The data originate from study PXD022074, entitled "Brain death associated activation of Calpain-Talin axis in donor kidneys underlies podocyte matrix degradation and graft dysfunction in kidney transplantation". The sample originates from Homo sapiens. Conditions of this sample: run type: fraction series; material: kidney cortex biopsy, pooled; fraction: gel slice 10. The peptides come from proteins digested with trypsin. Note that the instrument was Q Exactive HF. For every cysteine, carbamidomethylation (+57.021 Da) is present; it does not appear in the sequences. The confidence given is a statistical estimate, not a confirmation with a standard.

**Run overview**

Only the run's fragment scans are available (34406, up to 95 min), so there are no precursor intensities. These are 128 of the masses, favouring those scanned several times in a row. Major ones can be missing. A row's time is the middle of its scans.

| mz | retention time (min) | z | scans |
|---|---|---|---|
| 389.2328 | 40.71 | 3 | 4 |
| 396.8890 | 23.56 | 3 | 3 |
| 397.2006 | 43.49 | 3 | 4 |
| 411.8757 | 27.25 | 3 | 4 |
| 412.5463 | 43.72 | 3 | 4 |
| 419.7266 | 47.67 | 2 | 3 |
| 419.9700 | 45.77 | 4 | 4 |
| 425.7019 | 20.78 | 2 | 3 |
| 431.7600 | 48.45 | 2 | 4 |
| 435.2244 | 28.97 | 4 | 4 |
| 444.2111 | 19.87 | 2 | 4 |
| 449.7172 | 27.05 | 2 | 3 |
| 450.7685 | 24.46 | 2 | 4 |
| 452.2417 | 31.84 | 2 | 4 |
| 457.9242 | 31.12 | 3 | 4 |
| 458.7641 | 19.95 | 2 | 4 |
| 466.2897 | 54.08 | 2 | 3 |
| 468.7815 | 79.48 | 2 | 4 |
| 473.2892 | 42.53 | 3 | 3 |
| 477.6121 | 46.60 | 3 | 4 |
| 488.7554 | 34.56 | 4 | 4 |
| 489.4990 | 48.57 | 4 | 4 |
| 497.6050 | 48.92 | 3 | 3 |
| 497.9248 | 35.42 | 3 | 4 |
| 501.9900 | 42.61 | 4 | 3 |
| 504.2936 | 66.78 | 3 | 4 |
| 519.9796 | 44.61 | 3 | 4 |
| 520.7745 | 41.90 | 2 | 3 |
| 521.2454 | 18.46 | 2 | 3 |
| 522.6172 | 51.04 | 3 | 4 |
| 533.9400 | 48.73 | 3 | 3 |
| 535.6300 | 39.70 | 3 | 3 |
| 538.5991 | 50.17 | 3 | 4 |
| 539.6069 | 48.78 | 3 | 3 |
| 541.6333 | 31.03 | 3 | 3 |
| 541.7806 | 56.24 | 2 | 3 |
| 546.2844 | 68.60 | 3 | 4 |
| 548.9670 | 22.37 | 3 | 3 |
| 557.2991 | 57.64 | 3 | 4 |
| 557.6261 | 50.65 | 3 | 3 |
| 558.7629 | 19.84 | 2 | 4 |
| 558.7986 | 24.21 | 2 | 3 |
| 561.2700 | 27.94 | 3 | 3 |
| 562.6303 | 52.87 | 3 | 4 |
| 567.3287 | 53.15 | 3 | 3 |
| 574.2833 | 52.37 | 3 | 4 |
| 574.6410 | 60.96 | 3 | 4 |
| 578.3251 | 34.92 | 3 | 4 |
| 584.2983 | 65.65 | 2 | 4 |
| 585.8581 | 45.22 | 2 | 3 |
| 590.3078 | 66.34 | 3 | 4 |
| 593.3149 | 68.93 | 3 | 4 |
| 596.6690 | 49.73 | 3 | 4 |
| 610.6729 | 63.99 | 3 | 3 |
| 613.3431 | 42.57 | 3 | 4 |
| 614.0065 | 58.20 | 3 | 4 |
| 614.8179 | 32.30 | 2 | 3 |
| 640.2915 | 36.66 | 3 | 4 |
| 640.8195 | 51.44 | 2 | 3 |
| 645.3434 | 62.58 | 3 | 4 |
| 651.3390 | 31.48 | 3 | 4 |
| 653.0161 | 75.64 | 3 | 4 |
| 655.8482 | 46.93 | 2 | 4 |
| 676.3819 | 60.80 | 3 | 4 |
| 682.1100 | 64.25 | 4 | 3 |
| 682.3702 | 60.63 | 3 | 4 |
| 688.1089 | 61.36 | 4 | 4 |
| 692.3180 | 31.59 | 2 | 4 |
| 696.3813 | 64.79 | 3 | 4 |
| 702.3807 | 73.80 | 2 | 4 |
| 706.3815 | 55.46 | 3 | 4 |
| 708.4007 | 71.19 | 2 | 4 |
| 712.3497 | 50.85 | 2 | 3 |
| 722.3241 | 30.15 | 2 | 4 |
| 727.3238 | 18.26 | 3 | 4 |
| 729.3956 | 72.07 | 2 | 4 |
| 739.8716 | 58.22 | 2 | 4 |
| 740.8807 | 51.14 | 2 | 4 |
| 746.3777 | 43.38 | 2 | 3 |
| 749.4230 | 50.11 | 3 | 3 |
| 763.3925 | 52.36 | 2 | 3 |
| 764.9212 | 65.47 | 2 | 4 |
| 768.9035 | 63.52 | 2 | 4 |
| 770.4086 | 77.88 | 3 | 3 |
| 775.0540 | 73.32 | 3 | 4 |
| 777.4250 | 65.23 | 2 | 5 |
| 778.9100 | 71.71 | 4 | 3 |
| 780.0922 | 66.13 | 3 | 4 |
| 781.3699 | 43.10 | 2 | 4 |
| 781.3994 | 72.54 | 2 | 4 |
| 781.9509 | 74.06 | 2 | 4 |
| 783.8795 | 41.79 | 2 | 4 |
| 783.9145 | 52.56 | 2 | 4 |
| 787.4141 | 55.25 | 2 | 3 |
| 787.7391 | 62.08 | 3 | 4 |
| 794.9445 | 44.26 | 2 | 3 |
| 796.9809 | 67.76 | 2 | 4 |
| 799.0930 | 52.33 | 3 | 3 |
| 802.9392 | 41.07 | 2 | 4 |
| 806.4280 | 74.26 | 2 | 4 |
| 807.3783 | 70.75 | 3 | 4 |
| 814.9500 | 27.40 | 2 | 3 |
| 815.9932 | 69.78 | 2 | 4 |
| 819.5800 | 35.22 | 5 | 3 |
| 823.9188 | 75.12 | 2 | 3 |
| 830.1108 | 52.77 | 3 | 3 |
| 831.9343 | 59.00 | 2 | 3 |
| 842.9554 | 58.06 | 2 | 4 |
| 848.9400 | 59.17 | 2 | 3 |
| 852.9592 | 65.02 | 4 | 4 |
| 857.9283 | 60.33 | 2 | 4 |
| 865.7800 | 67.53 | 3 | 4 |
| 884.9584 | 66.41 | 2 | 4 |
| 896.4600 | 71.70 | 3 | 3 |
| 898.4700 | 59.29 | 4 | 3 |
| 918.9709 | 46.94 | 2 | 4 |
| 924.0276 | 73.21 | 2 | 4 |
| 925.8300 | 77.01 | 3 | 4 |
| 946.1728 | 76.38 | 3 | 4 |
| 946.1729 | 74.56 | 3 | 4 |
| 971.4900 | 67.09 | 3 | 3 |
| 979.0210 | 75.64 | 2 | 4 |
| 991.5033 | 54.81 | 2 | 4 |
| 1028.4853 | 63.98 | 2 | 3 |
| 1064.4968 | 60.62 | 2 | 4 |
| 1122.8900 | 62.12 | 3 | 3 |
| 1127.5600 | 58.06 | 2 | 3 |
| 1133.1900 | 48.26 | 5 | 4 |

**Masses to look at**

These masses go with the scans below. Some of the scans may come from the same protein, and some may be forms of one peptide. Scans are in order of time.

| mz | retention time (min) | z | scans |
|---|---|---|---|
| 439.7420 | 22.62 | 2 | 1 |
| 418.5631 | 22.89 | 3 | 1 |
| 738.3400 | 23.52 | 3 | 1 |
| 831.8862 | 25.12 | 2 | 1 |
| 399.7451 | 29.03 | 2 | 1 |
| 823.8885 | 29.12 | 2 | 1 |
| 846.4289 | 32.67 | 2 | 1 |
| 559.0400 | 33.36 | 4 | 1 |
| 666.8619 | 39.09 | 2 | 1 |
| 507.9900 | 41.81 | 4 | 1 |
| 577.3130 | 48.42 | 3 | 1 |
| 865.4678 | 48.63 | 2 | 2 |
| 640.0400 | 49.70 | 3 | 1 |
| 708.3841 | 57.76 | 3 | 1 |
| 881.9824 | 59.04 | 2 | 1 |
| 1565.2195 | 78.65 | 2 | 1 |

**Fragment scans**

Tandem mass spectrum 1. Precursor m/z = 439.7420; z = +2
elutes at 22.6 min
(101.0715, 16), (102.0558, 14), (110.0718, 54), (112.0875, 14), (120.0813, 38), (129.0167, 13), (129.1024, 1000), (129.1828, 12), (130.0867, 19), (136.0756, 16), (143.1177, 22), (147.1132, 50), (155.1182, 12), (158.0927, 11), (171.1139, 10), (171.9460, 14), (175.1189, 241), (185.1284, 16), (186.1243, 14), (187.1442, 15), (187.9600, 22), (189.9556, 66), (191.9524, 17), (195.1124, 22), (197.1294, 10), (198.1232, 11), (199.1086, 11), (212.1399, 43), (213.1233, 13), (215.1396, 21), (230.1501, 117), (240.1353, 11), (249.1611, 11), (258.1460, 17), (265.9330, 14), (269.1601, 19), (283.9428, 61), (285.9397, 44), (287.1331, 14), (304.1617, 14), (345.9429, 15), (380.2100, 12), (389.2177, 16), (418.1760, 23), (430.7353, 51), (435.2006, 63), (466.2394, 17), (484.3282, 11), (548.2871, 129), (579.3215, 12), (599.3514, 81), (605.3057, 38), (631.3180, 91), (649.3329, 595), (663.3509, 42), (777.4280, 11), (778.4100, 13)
Call: TKTLMER, probability 99%
Matched peaks:
(101.0715, 16) "unassigned", (102.0558, 14) "immonium E", (110.0718, 54) "unassigned", (112.0875, 14) "immonium R-NH3", (120.0813, 38) "unassigned", (129.0167, 13) "unassigned", (129.1024, 1000) "unassigned", (129.1828, 12) "unassigned", (130.0867, 19) "unassigned", (136.0756, 16) "unassigned", (143.1177, 22) "unassigned", (147.1132, 50) "unassigned", (155.1182, 12) "unassigned", (158.0927, 11) "y1-NH3", (171.1139, 10) "unassigned", (171.9460, 14) "unassigned", (175.1189, 241) "y1", (185.1284, 16) "unassigned", (186.1243, 14) "unassigned", (187.1442, 15) "TL-CO internal", (187.9600, 22) "unassigned", (189.9556, 66) "unassigned", (191.9524, 17) "unassigned", (195.1124, 22) "unassigned", (197.1294, 10) "TL-H2O internal", (198.1232, 11) "unassigned", (199.1086, 11) "unassigned", (212.1399, 43) "b2-H2O", (213.1233, 13) "b2-NH3", (215.1396, 21) "TL internal", (230.1501, 117) "b2", (240.1353, 11) "unassigned", (249.1611, 11) "unassigned", (258.1460, 17) "unassigned", (265.9330, 14) "unassigned", (269.1601, 19) "unassigned", (283.9428, 61) "unassigned", (285.9397, 44) "unassigned", (287.1331, 14) "y2-NH3", (304.1617, 14) "y2", (345.9429, 15) "unassigned", (380.2100, 12) "y6-H2O^2", (389.2177, 16) "y6^2", (418.1760, 23) "y3-NH3", (430.7353, 51) "p-H2O^2", (435.2006, 63) "y3", (466.2394, 17) "unassigned", (484.3282, 11) "unassigned", (548.2871, 129) "y4", (579.3215, 12) "unassigned", (599.3514, 81) "unassigned", (605.3057, 38) "unassigned", (631.3180, 91) "y5-H2O", (649.3329, 595) "y5", (663.3509, 42) "unassigned", (777.4280, 11) "y6", (778.4100, 13) "unassigned"

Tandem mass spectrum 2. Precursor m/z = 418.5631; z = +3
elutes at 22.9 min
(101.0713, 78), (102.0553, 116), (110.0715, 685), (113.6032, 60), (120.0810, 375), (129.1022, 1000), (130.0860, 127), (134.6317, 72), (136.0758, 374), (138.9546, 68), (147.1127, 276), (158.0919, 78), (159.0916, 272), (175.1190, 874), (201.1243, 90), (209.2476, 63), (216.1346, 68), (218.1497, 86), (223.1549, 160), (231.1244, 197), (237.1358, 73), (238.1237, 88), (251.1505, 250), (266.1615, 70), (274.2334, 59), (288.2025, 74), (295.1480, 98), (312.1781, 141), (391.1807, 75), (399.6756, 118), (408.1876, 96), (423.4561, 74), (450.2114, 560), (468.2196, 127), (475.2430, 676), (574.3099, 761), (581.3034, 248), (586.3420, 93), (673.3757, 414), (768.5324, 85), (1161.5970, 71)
Call: DSKHIVVYHR, probability 99%
Matched peaks:
(101.0713, 78) "unassigned", (102.0553, 116) "unassigned", (110.0715, 685) "immonium H", (113.6032, 60) "unassigned", (120.0810, 375) "unassigned", (129.1022, 1000) "unassigned", (130.0860, 127) "unassigned", (134.6317, 72) "unassigned", (136.0758, 374) "immonium Y", (138.9546, 68) "unassigned", (147.1127, 276) "unassigned", (158.0919, 78) "y1-NH3", (159.0916, 272) "unassigned", (175.1190, 874) "y1", (201.1243, 90) "unassigned", (209.2476, 63) "unassigned", (216.1346, 68) "SK internal", (218.1497, 86) "unassigned", (223.1549, 160) "HI-CO internal", (231.1244, 197) "unassigned", (237.1358, 73) "unassigned", (238.1237, 88) "y3^2", (251.1505, 250) "HI internal", (266.1615, 70) "KH internal", (274.2334, 59) "unassigned", (288.2025, 74) "unassigned", (295.1480, 98) "y2-NH3", (312.1781, 141) "y2", (391.1807, 75) "unassigned", (399.6756, 118) "unassigned", (408.1876, 96) "unassigned", (423.4561, 74) "unassigned", (450.2114, 560) "b4-H2O", (468.2196, 127) "b4", (475.2430, 676) "y3", (574.3099, 761) "y4", (581.3034, 248) "b5", (586.3420, 93) "unassigned", (673.3757, 414) "y5", (768.5324, 85) "unassigned", (1161.5970, 71) "unassigned"

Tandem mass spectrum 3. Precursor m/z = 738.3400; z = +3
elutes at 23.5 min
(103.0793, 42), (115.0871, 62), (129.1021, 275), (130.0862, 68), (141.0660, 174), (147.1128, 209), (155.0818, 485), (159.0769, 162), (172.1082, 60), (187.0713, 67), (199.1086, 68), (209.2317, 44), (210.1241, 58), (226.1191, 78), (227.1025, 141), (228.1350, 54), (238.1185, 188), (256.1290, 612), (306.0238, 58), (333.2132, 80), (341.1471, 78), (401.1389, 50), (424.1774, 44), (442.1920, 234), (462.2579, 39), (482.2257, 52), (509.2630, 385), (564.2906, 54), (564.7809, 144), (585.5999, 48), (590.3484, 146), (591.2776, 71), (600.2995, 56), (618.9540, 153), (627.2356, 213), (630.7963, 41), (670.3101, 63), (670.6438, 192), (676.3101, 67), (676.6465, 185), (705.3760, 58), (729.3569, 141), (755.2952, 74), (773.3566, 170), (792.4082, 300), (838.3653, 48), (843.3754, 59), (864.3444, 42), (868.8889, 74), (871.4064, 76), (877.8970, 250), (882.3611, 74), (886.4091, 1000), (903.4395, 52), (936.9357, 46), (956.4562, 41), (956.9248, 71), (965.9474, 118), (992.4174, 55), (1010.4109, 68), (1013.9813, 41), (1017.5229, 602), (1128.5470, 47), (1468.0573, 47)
Call: ADPGTPENGNDQPQSDKESVK, probability 99%
Matched peaks:
(103.0793, 42) "unassigned", (115.0871, 62) "unassigned", (129.1021, 275) "y1-H2O", (130.0862, 68) "y1-NH3", (141.0660, 174) "unassigned", (147.1128, 209) "y1", (155.0818, 485) "PG internal", (159.0769, 162) "a2", (172.1082, 60) "unassigned", (187.0713, 67) "b2", (199.1086, 68) "TP internal", (209.2317, 44) "unassigned", (210.1241, 58) "unassigned", (226.1191, 78) "QP internal", (227.1025, 141) "PE internal", (228.1350, 54) "unassigned", (238.1185, 188) "unassigned", (256.1290, 612) "a3", (306.0238, 58) "unassigned", (333.2132, 80) "y3", (341.1471, 78) "b4", (401.1389, 50) "NGND internal", (424.1774, 44) "b5-H2O", (442.1920, 234) "b5", (462.2579, 39) "y4", (482.2257, 52) "PGTPE internal", (509.2630, 385) "y9^2", (564.2906, 54) "y10-H2O^2", (564.7809, 144) "y10-NH3^2", (585.5999, 48) "unassigned", (590.3484, 146) "y5", (591.2776, 71) "unassigned", (600.2995, 56) "unassigned", (618.9540, 153) "unassigned", (627.2356, 213) "PENGND internal", (630.7963, 41) "unassigned", (670.3101, 63) "unassigned", (670.6438, 192) "unassigned", (676.3101, 67) "y19^3", (676.6465, 185) "unassigned", (705.3760, 58) "y6", (729.3569, 141) "unassigned", (755.2952, 74) "unassigned", (773.3566, 170) "y14^2", (792.4082, 300) "y7", (838.3653, 48) "unassigned", (843.3754, 59) "unassigned", (864.3444, 42) "unassigned", (868.8889, 74) "unassigned", (871.4064, 76) "unassigned", (877.8970, 250) "y16-NH3^2", (882.3611, 74) "unassigned", (886.4091, 1000) "y16^2", (903.4395, 52) "y8-NH3", (936.9357, 46) "y17^2", (956.4562, 41) "unassigned", (956.9248, 71) "y18-NH3^2", (965.9474, 118) "unassigned", (992.4174, 55) "unassigned", (1010.4109, 68) "unassigned", (1013.9813, 41) "y19^2", (1017.5229, 602) "y9", (1128.5470, 47) "y10-NH3", (1468.0573, 47) "unassigned"

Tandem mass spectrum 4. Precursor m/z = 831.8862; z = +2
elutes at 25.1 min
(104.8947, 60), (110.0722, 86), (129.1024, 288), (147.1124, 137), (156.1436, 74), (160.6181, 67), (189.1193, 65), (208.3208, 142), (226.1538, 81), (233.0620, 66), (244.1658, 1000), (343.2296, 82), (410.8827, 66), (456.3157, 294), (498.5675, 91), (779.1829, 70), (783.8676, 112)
Call: NSEM[Oxidation]ENENDKIVPK, probability 90%
Matched peaks:
(104.8947, 60) "unassigned", (110.0722, 86) "unassigned", (129.1024, 288) "y1-H2O", (147.1124, 137) "y1", (156.1436, 74) "unassigned", (160.6181, 67) "unassigned", (189.1193, 65) "unassigned", (208.3208, 142) "unassigned", (226.1538, 81) "y2-H2O", (233.0620, 66) "unassigned", (244.1658, 1000) "y2", (343.2296, 82) "y3", (410.8827, 66) "unassigned", (456.3157, 294) "y4", (498.5675, 91) "unassigned", (779.1829, 70) "unassigned", (783.8676, 112) "unassigned"

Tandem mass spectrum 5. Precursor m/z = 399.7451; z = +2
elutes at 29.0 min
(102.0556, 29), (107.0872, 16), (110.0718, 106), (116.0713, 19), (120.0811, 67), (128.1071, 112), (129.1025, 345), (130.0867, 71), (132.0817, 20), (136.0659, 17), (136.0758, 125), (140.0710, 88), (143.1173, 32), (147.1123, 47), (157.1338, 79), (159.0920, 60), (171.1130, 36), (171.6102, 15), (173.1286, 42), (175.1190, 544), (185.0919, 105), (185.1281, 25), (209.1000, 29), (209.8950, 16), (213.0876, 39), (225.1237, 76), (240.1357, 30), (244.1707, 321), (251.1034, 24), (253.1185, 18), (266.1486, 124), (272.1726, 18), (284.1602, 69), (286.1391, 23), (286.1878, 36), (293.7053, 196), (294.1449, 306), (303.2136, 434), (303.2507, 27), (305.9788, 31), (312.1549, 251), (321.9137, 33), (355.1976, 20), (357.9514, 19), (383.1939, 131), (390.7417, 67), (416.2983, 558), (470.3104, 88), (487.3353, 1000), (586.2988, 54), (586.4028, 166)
Call: [Gln->pyro-Glu]-QTVALKR, probability 99%
Matched peaks:
(102.0556, 29) "unassigned", (107.0872, 16) "unassigned", (110.0718, 106) "unassigned", (116.0713, 19) "unassigned", (120.0811, 67) "unassigned", (128.1071, 112) "unassigned", (129.1025, 345) "unassigned", (130.0867, 71) "unassigned", (132.0817, 20) "unassigned", (136.0659, 17) "unassigned", (136.0758, 125) "unassigned", (140.0710, 88) "unassigned", (143.1173, 32) "VA-CO internal", (147.1123, 47) "unassigned", (157.1338, 79) "AL-CO internal", (159.0920, 60) "unassigned", (171.1130, 36) "VA internal", (171.6102, 15) "unassigned", (173.1286, 42) "unassigned", (175.1190, 544) "y1", (185.0919, 105) "a2", (185.1281, 25) "AL internal", (209.1000, 29) "unassigned", (209.8950, 16) "unassigned", (213.0876, 39) "b2", (225.1237, 76) "unassigned", (240.1357, 30) "unassigned", (244.1707, 321) "y4^2", (251.1034, 24) "unassigned", (253.1185, 18) "unassigned", (266.1486, 124) "unassigned", (272.1726, 18) "unassigned", (284.1602, 69) "a3", (286.1391, 23) "unassigned", (286.1878, 36) "y2-NH3", (293.7053, 196) "y5^2", (294.1449, 306) "b3-H2O", (303.2136, 434) "y2", (303.2507, 27) "unassigned", (305.9788, 31) "unassigned", (312.1549, 251) "b3", (321.9137, 33) "unassigned", (355.1976, 20) "a4", (357.9514, 19) "unassigned", (383.1939, 131) "b4", (390.7417, 67) "p-H2O^2", (416.2983, 558) "y3", (470.3104, 88) "y4-NH3", (487.3353, 1000) "y4", (586.2988, 54) "unassigned", (586.4028, 166) "y5"

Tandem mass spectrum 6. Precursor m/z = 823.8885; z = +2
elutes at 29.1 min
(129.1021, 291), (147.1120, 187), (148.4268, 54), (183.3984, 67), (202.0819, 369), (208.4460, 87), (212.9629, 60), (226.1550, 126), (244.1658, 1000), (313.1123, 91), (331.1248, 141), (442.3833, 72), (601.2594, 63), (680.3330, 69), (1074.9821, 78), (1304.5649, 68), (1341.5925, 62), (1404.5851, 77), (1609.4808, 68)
Call: NSEMENENDKIVPK, probability 90%
Matched peaks:
(129.1021, 291) "y1-H2O", (147.1120, 187) "y1", (148.4268, 54) "unassigned", (183.3984, 67) "unassigned", (202.0819, 369) "b2", (208.4460, 87) "unassigned", (212.9629, 60) "unassigned", (226.1550, 126) "y2-H2O", (244.1658, 1000) "y2", (313.1123, 91) "b3-H2O", (331.1248, 141) "b3", (442.3833, 72) "unassigned", (601.2594, 63) "unassigned", (680.3330, 69) "unassigned", (1074.9821, 78) "unassigned", (1304.5649, 68) "unassigned", (1341.5925, 62) "unassigned", (1404.5851, 77) "unassigned", (1609.4808, 68) "unassigned"

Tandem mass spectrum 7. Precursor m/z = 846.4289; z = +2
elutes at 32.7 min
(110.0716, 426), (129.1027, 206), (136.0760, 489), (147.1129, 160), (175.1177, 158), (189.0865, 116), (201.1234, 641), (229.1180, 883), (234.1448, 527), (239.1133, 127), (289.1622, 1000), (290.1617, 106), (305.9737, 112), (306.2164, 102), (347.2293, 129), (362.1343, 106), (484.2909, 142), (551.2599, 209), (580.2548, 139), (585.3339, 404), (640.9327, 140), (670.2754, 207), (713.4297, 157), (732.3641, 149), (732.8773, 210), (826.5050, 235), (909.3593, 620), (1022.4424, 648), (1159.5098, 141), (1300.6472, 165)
Call: VEYSEEELKTHISK, probability 99%
Matched peaks:
(110.0716, 426) "immonium H", (129.1027, 206) "y1-H2O", (136.0760, 489) "immonium Y", (147.1129, 160) "y1", (175.1177, 158) "unassigned", (189.0865, 116) "unassigned", (201.1234, 641) "a2", (229.1180, 883) "b2", (234.1448, 527) "y2", (239.1133, 127) "TH internal", (289.1622, 1000) "unassigned", (290.1617, 106) "unassigned", (305.9737, 112) "unassigned", (306.2164, 102) "unassigned", (347.2293, 129) "y3", (362.1343, 106) "unassigned", (484.2909, 142) "y4", (551.2599, 209) "unassigned", (580.2548, 139) "unassigned", (585.3339, 404) "y5", (640.9327, 140) "unassigned", (670.2754, 207) "unassigned", (713.4297, 157) "y6", (732.3641, 149) "y12^2", (732.8773, 210) "unassigned", (826.5050, 235) "y7", (909.3593, 620) "unassigned", (1022.4424, 648) "unassigned", (1159.5098, 141) "unassigned", (1300.6472, 165) "unassigned"

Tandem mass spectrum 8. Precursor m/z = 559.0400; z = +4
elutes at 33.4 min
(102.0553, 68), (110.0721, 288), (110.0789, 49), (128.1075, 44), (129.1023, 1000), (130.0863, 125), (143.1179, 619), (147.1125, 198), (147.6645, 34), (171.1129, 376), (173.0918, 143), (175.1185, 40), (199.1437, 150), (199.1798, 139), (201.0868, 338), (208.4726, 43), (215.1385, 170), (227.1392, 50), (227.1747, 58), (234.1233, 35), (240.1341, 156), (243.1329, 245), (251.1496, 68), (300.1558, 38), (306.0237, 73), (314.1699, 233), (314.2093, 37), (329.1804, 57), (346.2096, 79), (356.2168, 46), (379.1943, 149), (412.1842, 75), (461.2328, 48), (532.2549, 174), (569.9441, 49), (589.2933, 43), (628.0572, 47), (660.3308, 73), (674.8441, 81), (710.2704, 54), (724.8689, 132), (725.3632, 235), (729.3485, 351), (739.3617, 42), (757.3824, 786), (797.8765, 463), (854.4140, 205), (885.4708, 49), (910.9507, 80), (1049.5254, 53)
Call: VAELILHGQEEEKPAQDQAK, probability 99%
Matched peaks:
(102.0553, 68) "immonium E", (110.0721, 288) "immonium H", (110.0789, 49) "unassigned", (128.1075, 44) "unassigned", (129.1023, 1000) "y1-H2O", (130.0863, 125) "y1-NH3", (143.1179, 619) "a2", (147.1125, 198) "y1", (147.6645, 34) "unassigned", (171.1129, 376) "b2", (173.0918, 143) "AE-CO internal", (175.1185, 40) "unassigned", (199.1437, 150) "unassigned", (199.1798, 139) "LI-CO internal", (201.0868, 338) "AE internal", (208.4726, 43) "unassigned", (215.1385, 170) "EL-CO internal", (227.1392, 50) "unassigned", (227.1747, 58) "LI internal", (234.1233, 35) "unassigned", (240.1341, 156) "unassigned", (243.1329, 245) "EL internal", (251.1496, 68) "LH internal", (300.1558, 38) "b3", (306.0237, 73) "unassigned", (314.1699, 233) "AEL internal", (314.2093, 37) "unassigned", (329.1804, 57) "y3-NH3", (346.2096, 79) "y3", (356.2168, 46) "ELI internal", (379.1943, 149) "y7^2", (412.1842, 75) "PAQD internal", (461.2328, 48) "y4", (532.2549, 174) "y14^3", (569.9441, 49) "y15^3", (589.2933, 43) "y5", (628.0572, 47) "unassigned", (660.3308, 73) "y6", (674.8441, 81) "b12^2", (710.2704, 54) "unassigned", (724.8689, 132) "unassigned", (725.3632, 235) "unassigned", (729.3485, 351) "y13^2", (739.3617, 42) "y7-H2O", (757.3824, 786) "y7", (797.8765, 463) "y14^2", (854.4140, 205) "y15^2", (885.4708, 49) "y8", (910.9507, 80) "y16^2", (1049.5254, 53) "unassigned"

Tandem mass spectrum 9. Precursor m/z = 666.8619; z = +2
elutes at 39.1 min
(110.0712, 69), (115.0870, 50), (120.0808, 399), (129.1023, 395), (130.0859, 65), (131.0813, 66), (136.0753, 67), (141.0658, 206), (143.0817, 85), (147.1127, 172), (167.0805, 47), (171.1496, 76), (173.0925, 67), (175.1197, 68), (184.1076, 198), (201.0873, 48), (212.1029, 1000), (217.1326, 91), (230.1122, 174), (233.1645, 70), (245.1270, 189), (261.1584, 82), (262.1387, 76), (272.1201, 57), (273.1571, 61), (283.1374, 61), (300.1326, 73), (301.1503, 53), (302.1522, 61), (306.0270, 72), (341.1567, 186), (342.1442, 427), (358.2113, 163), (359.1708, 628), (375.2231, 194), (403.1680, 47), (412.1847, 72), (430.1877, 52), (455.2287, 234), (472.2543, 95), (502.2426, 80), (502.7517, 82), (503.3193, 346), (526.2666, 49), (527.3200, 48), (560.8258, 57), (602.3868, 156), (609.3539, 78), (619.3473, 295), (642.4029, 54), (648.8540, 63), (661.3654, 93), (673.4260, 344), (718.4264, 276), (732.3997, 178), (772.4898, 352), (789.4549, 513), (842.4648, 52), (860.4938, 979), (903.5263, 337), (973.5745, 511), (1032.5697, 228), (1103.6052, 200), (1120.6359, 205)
Call: GTAAEMVAVKLDK, probability 99%
Matched peaks:
(110.0712, 69) "unassigned", (115.0870, 50) "unassigned", (120.0808, 399) "unassigned", (129.1023, 395) "y1-H2O", (130.0859, 65) "y1-NH3", (131.0813, 66) "a2", (136.0753, 67) "unassigned", (141.0658, 206) "b2-H2O", (143.0817, 85) "unassigned", (147.1127, 172) "y1", (167.0805, 47) "unassigned", (171.1496, 76) "unassigned", (173.0925, 67) "unassigned", (175.1197, 68) "unassigned", (184.1076, 198) "unassigned", (201.0873, 48) "unassigned", (212.1029, 1000) "b3-H2O", (217.1326, 91) "unassigned", (230.1122, 174) "b3", (233.1645, 70) "unassigned", (245.1270, 189) "unassigned", (261.1584, 82) "unassigned", (262.1387, 76) "y2", (272.1201, 57) "unassigned", (273.1571, 61) "a4", (283.1374, 61) "b4-H2O", (300.1326, 73) "unassigned", (301.1503, 53) "b4", (302.1522, 61) "MVA internal", (306.0270, 72) "unassigned", (341.1567, 186) "unassigned", (342.1442, 427) "unassigned", (358.2113, 163) "unassigned", (359.1708, 628) "unassigned", (375.2231, 194) "y3", (403.1680, 47) "unassigned", (412.1847, 72) "b5-H2O", (430.1877, 52) "b5", (455.2287, 234) "unassigned", (472.2543, 95) "unassigned", (502.2426, 80) "unassigned", (502.7517, 82) "unassigned", (503.3193, 346) "y4", (526.2666, 49) "unassigned", (527.3200, 48) "unassigned", (560.8258, 57) "unassigned", (602.3868, 156) "y5", (609.3539, 78) "unassigned", (619.3473, 295) "unassigned", (642.4029, 54) "unassigned", (648.8540, 63) "unassigned", (661.3654, 93) "unassigned", (673.4260, 344) "y6", (718.4264, 276) "unassigned", (732.3997, 178) "unassigned", (772.4898, 352) "y7", (789.4549, 513) "unassigned", (842.4648, 52) "unassigned", (860.4938, 979) "unassigned", (903.5263, 337) "y8", (973.5745, 511) "unassigned", (1032.5697, 228) "y9", (1103.6052, 200) "y10", (1120.6359, 205) "unassigned"
Likely co-fragmented peptide: NPFLAAVTTNRK/2 at m/z 666.38, with b3 359.1708, b4 472.2543, y5 619.3473, y7 789.4549, y8 860.4938, y9 973.5745, y10 1120.6359

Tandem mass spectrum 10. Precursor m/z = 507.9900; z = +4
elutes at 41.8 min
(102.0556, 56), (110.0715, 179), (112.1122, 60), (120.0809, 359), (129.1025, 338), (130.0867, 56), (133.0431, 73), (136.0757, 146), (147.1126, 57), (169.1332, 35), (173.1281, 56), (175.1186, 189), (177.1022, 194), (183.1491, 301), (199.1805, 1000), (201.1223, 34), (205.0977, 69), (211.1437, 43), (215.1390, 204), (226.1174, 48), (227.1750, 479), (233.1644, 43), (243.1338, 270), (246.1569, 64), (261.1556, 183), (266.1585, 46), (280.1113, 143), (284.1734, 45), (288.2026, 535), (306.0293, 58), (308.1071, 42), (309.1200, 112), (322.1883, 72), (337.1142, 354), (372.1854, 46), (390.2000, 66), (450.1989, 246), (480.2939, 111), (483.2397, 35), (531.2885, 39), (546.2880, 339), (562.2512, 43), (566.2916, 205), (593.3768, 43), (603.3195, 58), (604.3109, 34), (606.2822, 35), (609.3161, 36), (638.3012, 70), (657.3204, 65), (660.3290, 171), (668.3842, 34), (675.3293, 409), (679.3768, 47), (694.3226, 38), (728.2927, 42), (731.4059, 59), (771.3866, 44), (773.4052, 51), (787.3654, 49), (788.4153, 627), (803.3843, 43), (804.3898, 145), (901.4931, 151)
Call: no confident match

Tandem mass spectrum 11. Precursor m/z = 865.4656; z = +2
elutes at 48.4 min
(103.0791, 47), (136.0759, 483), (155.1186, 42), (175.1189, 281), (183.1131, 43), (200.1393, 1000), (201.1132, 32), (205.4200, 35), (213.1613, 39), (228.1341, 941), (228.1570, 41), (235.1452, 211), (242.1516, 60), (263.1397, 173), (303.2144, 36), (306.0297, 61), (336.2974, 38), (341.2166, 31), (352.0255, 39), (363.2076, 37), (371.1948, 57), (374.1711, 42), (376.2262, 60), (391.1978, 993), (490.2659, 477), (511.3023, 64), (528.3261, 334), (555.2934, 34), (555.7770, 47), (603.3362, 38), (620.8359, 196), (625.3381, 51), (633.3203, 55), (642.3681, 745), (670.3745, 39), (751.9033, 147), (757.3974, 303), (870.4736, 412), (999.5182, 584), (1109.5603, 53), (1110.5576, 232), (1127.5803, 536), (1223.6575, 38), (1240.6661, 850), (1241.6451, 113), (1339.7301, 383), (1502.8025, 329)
Call: NIYVLQELDNPGAKR, probability 99%
Matched peaks:
(103.0791, 47) "unassigned", (136.0759, 483) "immonium Y", (155.1186, 42) "unassigned", (175.1189, 281) "y1", (183.1131, 43) "unassigned", (200.1393, 1000) "a2", (201.1132, 32) "unassigned", (205.4200, 35) "unassigned", (213.1613, 39) "VL internal", (228.1341, 941) "b2", (228.1570, 41) "unassigned", (235.1452, 211) "YV-CO internal", (242.1516, 60) "LQ internal", (263.1397, 173) "YV internal", (303.2144, 36) "y2", (306.0297, 61) "unassigned", (336.2974, 38) "unassigned", (341.2166, 31) "VLQ internal", (352.0255, 39) "unassigned", (363.2076, 37) "unassigned", (371.1948, 57) "LQE internal", (374.1711, 42) "b3-NH3", (376.2262, 60) "IYV internal", (391.1978, 993) "b3", (490.2659, 477) "b4", (511.3023, 64) "y5-NH3", (528.3261, 334) "y5", (555.2934, 34) "y10-H2O^2", (555.7770, 47) "y10-NH3^2", (603.3362, 38) "unassigned", (620.8359, 196) "y11^2", (625.3381, 51) "y6-NH3", (633.3203, 55) "unassigned", (642.3681, 745) "y6", (670.3745, 39) "y12^2", (751.9033, 147) "y13^2", (757.3974, 303) "y7", (870.4736, 412) "y8", (999.5182, 584) "y9", (1109.5603, 53) "y10-H2O", (1110.5576, 232) "y10-NH3", (1127.5803, 536) "y10", (1223.6575, 38) "unassigned", (1240.6661, 850) "y11", (1241.6451, 113) "unassigned", (1339.7301, 383) "y12", (1502.8025, 329) "y13"

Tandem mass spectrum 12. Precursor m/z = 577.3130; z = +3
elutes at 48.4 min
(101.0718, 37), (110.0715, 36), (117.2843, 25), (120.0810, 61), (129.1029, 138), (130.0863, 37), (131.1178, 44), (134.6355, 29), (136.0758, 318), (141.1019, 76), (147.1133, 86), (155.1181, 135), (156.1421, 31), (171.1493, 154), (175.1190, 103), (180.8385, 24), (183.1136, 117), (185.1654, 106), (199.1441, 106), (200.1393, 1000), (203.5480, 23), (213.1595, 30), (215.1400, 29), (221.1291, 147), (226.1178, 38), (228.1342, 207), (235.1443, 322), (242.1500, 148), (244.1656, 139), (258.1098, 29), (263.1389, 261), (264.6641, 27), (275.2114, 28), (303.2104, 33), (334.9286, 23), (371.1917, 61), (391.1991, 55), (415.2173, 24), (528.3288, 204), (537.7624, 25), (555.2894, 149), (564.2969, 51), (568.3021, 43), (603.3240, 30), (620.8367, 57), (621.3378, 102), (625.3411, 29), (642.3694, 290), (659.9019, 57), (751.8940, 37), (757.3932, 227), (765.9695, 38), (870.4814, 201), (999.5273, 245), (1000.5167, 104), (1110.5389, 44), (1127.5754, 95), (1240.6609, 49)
Same neutral mass as scan 11, in a different charge state and at about the same time. Shared peaks include that scan's y6, y7, y8, y9, y10, y11, y11^2 and y13^2.
Call: NIYVLQELDNPGAKR, probability 99%
Matched peaks:
(101.0718, 37) "immonium Q", (110.0715, 36) "unassigned", (117.2843, 25) "unassigned", (120.0810, 61) "unassigned", (129.1029, 138) "unassigned", (130.0863, 37) "unassigned", (131.1178, 44) "unassigned", (134.6355, 29) "unassigned", (136.0758, 318) "immonium Y", (141.1019, 76) "unassigned", (147.1133, 86) "unassigned", (155.1181, 135) "unassigned", (156.1421, 31) "unassigned", (171.1493, 154) "unassigned", (175.1190, 103) "y1", (180.8385, 24) "unassigned", (183.1136, 117) "unassigned", (185.1654, 106) "VL-CO internal", (199.1441, 106) "unassigned", (200.1393, 1000) "a2", (203.5480, 23) "unassigned", (213.1595, 30) "VL internal", (215.1400, 29) "unassigned", (221.1291, 147) "unassigned", (226.1178, 38) "PGA internal", (228.1342, 207) "b2", (235.1443, 322) "YV-CO internal", (242.1500, 148) "LQ internal", (244.1656, 139) "unassigned", (258.1098, 29) "QE internal", (263.1389, 261) "YV internal", (264.6641, 27) "y5^2", (275.2114, 28) "unassigned", (303.2104, 33) "y2", (334.9286, 23) "unassigned", (371.1917, 61) "LQE internal", (391.1991, 55) "b3", (415.2173, 24) "unassigned", (528.3288, 204) "y5", (537.7624, 25) "unassigned", (555.2894, 149) "y10-H2O^2", (564.2969, 51) "y10^2", (568.3021, 43) "unassigned", (603.3240, 30) "unassigned", (620.8367, 57) "y11^2", (621.3378, 102) "unassigned", (625.3411, 29) "y6-NH3", (642.3694, 290) "y6", (659.9019, 57) "unassigned", (751.8940, 37) "y13^2", (757.3932, 227) "y7", (765.9695, 38) "unassigned", (870.4814, 201) "y8", (999.5273, 245) "y9", (1000.5167, 104) "unassigned", (1110.5389, 44) "y10-NH3", (1127.5754, 95) "y10", (1240.6609, 49) "y11"

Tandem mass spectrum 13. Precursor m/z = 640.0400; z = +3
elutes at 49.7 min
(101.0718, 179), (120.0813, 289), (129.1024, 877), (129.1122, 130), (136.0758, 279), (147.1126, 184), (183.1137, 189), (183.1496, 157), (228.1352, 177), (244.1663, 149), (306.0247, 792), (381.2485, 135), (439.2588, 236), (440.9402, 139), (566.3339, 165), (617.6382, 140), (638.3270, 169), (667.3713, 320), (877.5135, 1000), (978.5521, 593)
Call: LNQTALQAVTPITSFGKK as its M+1 isotope, probability 85%
Matched peaks:
(101.0718, 179) "immonium Q", (120.0813, 289) "immonium F", (129.1024, 877) "y1-H2O", (129.1122, 130) "unassigned", (136.0758, 279) "unassigned", (147.1126, 184) "y1", (183.1137, 189) "unassigned", (183.1496, 157) "unassigned", (228.1352, 177) "b2", (244.1663, 149) "unassigned", (306.0247, 792) "unassigned", (381.2485, 135) "unassigned", (439.2588, 236) "y8^2", (440.9402, 139) "unassigned", (566.3339, 165) "y5", (617.6382, 140) "unassigned", (638.3270, 169) "unassigned", (667.3713, 320) "y6", (877.5135, 1000) "y8", (978.5521, 593) "y9"

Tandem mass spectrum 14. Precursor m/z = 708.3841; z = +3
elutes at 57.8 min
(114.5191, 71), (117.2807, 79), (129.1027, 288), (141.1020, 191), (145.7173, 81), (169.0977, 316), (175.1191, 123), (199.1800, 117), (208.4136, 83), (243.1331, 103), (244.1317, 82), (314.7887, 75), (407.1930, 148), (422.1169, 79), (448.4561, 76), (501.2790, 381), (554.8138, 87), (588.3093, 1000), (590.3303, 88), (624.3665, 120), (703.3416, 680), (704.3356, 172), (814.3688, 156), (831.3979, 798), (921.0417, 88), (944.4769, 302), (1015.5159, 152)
Call: PAVDKLLLEEALQDSPQTR, probability 99%
Matched peaks:
(114.5191, 71) "unassigned", (117.2807, 79) "unassigned", (129.1027, 288) "unassigned", (141.1020, 191) "a2", (145.7173, 81) "unassigned", (169.0977, 316) "b2", (175.1191, 123) "y1", (199.1800, 117) "unassigned", (208.4136, 83) "unassigned", (243.1331, 103) "LE internal", (244.1317, 82) "unassigned", (314.7887, 75) "unassigned", (407.1930, 148) "y7-H2O^2", (422.1169, 79) "unassigned", (448.4561, 76) "unassigned", (501.2790, 381) "y4", (554.8138, 87) "b10^2", (588.3093, 1000) "y5", (590.3303, 88) "b11^2", (624.3665, 120) "b6", (703.3416, 680) "y6", (704.3356, 172) "unassigned", (814.3688, 156) "y7-NH3", (831.3979, 798) "y7", (921.0417, 88) "unassigned", (944.4769, 302) "y8", (1015.5159, 152) "y9"

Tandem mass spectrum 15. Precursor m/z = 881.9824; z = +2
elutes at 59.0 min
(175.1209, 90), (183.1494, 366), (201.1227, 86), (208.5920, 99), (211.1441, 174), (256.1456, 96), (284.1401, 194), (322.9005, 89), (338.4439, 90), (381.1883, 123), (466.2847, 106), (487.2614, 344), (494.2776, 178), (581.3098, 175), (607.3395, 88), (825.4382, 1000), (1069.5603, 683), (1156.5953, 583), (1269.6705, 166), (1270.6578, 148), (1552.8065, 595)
Call: LPPWLSPGETVVPSQR, probability 90%
Matched peaks:
(175.1209, 90) "y1", (183.1494, 366) "a2", (201.1227, 86) "LS internal", (208.5920, 99) "unassigned", (211.1441, 174) "b2", (256.1456, 96) "PW-CO internal", (284.1401, 194) "PW internal", (322.9005, 89) "unassigned", (338.4439, 90) "unassigned", (381.1883, 123) "unassigned", (466.2847, 106) "a4", (487.2614, 344) "y4", (494.2776, 178) "b4", (581.3098, 175) "PPWLS internal", (607.3395, 88) "unassigned", (825.4382, 1000) "y15^2", (1069.5603, 683) "y10", (1156.5953, 583) "y11", (1269.6705, 166) "y12", (1270.6578, 148) "unassigned", (1552.8065, 595) "y14"

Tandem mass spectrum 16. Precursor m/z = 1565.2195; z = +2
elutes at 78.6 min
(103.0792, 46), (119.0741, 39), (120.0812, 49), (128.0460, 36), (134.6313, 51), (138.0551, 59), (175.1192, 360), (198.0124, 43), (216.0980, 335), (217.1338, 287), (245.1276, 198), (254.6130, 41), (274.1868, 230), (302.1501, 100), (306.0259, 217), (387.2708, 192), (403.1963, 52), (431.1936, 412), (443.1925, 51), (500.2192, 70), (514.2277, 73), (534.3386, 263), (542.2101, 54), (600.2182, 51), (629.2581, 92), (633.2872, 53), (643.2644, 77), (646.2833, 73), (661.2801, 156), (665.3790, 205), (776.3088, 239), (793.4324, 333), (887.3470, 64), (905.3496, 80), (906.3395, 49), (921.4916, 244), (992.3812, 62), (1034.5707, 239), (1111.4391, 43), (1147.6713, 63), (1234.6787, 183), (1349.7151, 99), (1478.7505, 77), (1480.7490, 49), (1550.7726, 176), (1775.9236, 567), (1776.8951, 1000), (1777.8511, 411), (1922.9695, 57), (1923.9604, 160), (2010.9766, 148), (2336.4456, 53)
Call: TNPFGETEDESFPEAEDSLLQQMFIVR, probability 99%
Matched peaks:
(103.0792, 46) "unassigned", (119.0741, 39) "unassigned", (120.0812, 49) "immonium F", (128.0460, 36) "unassigned", (134.6313, 51) "unassigned", (138.0551, 59) "unassigned", (175.1192, 360) "y1", (198.0124, 43) "unassigned", (216.0980, 335) "b2", (217.1338, 287) "PF-CO internal", (245.1276, 198) "PF internal", (254.6130, 41) "unassigned", (274.1868, 230) "y2", (302.1501, 100) "PFG internal", (306.0259, 217) "unassigned", (387.2708, 192) "y3", (403.1963, 52) "unassigned", (431.1936, 412) "PFGE internal", (443.1925, 51) "b4-NH3", (500.2192, 70) "b5-NH3", (514.2277, 73) "unassigned", (534.3386, 263) "y4", (542.2101, 54) "PEAED internal", (600.2182, 51) "unassigned", (629.2581, 92) "b6-NH3", (633.2872, 53) "unassigned", (643.2644, 77) "unassigned", (646.2833, 73) "b6", (661.2801, 156) "PFGETE internal", (665.3790, 205) "y5", (776.3088, 239) "unassigned", (793.4324, 333) "y6", (887.3470, 64) "unassigned", (905.3496, 80) "unassigned", (906.3395, 49) "unassigned", (921.4916, 244) "y7", (992.3812, 62) "unassigned", (1034.5707, 239) "y8", (1111.4391, 43) "unassigned", (1147.6713, 63) "y9", (1234.6787, 183) "y10", (1349.7151, 99) "y11", (1478.7505, 77) "y12", (1480.7490, 49) "unassigned", (1550.7726, 176) "unassigned", (1775.9236, 567) "y15", (1776.8951, 1000) "unassigned", (1777.8511, 411) "unassigned", (1922.9695, 57) "y16", (1923.9604, 160) "unassigned", (2010.9766, 148) "unassigned", (2336.4456, 53) "unassigned"

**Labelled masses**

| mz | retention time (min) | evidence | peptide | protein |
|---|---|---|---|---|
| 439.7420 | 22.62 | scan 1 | TKTLMER | FAM114A1 |
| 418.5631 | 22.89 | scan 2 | DSKHIVVYHR | CPT1A |
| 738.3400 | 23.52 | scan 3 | ADPGTPENGNDQPQSDKESVK | EMCN |
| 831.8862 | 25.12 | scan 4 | NSEM[Oxidation]ENENDKIVPK | APPL2 |
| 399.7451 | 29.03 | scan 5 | [Gln->pyro-Glu]-QTVALKR | SCFD1 |
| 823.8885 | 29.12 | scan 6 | NSEMENENDKIVPK | APPL2 |
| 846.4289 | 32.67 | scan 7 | VEYSEEELKTHISK | XRCC6 |
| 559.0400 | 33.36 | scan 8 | VAELILHGQEEEKPAQDQAK | FAM114A1 |
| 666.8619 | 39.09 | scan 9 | GTAAEMVAVKLDK | SCFD1 |
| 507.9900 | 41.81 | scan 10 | no label | - |
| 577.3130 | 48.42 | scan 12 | NIYVLQELDNPGAKR | XRCC6 |
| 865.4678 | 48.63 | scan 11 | NIYVLQELDNPGAKR | XRCC6 |
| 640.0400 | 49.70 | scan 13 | LNQTALQAVTPITSFGKK as its M+1 isotope | APPL2 |
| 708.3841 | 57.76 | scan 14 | PAVDKLLLEEALQDSPQTR | APPL2 |
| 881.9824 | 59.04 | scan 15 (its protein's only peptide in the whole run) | LPPWLSPGETVVPSQR | SLC9A3 (rests on one peptide) |
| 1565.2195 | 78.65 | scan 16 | TNPFGETEDESFPEAEDSLLQQMFIVR | APPL2 |

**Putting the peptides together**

- Scans 1 and 8: 2 peptides of Protein NOXP20 (FAM114A1, Q8IWE2). These scans cover residues 252-258 and 465-484 of its 563 residues.
- Scans 4, 6, 13, 14 and 16: 4 peptides of DCC-interacting protein 13-beta (APPL2, Q8NEU8). These scans cover residues 2-20, 390-407, 419-432 and 471-497 of its 664 residues.
- Scans 5 and 9: 2 peptides of Sec1 family domain-containing protein 1 (SCFD1, Q8WVM8). These scans cover residues 19-25 and 215-227 of its 642 residues.
- Scans 7, 11 and 12: 2 peptides of X-ray repair cross-complementing protein 6 (XRCC6, P12956). These scans cover residues 101-115 and 557-570 of its 609 residues.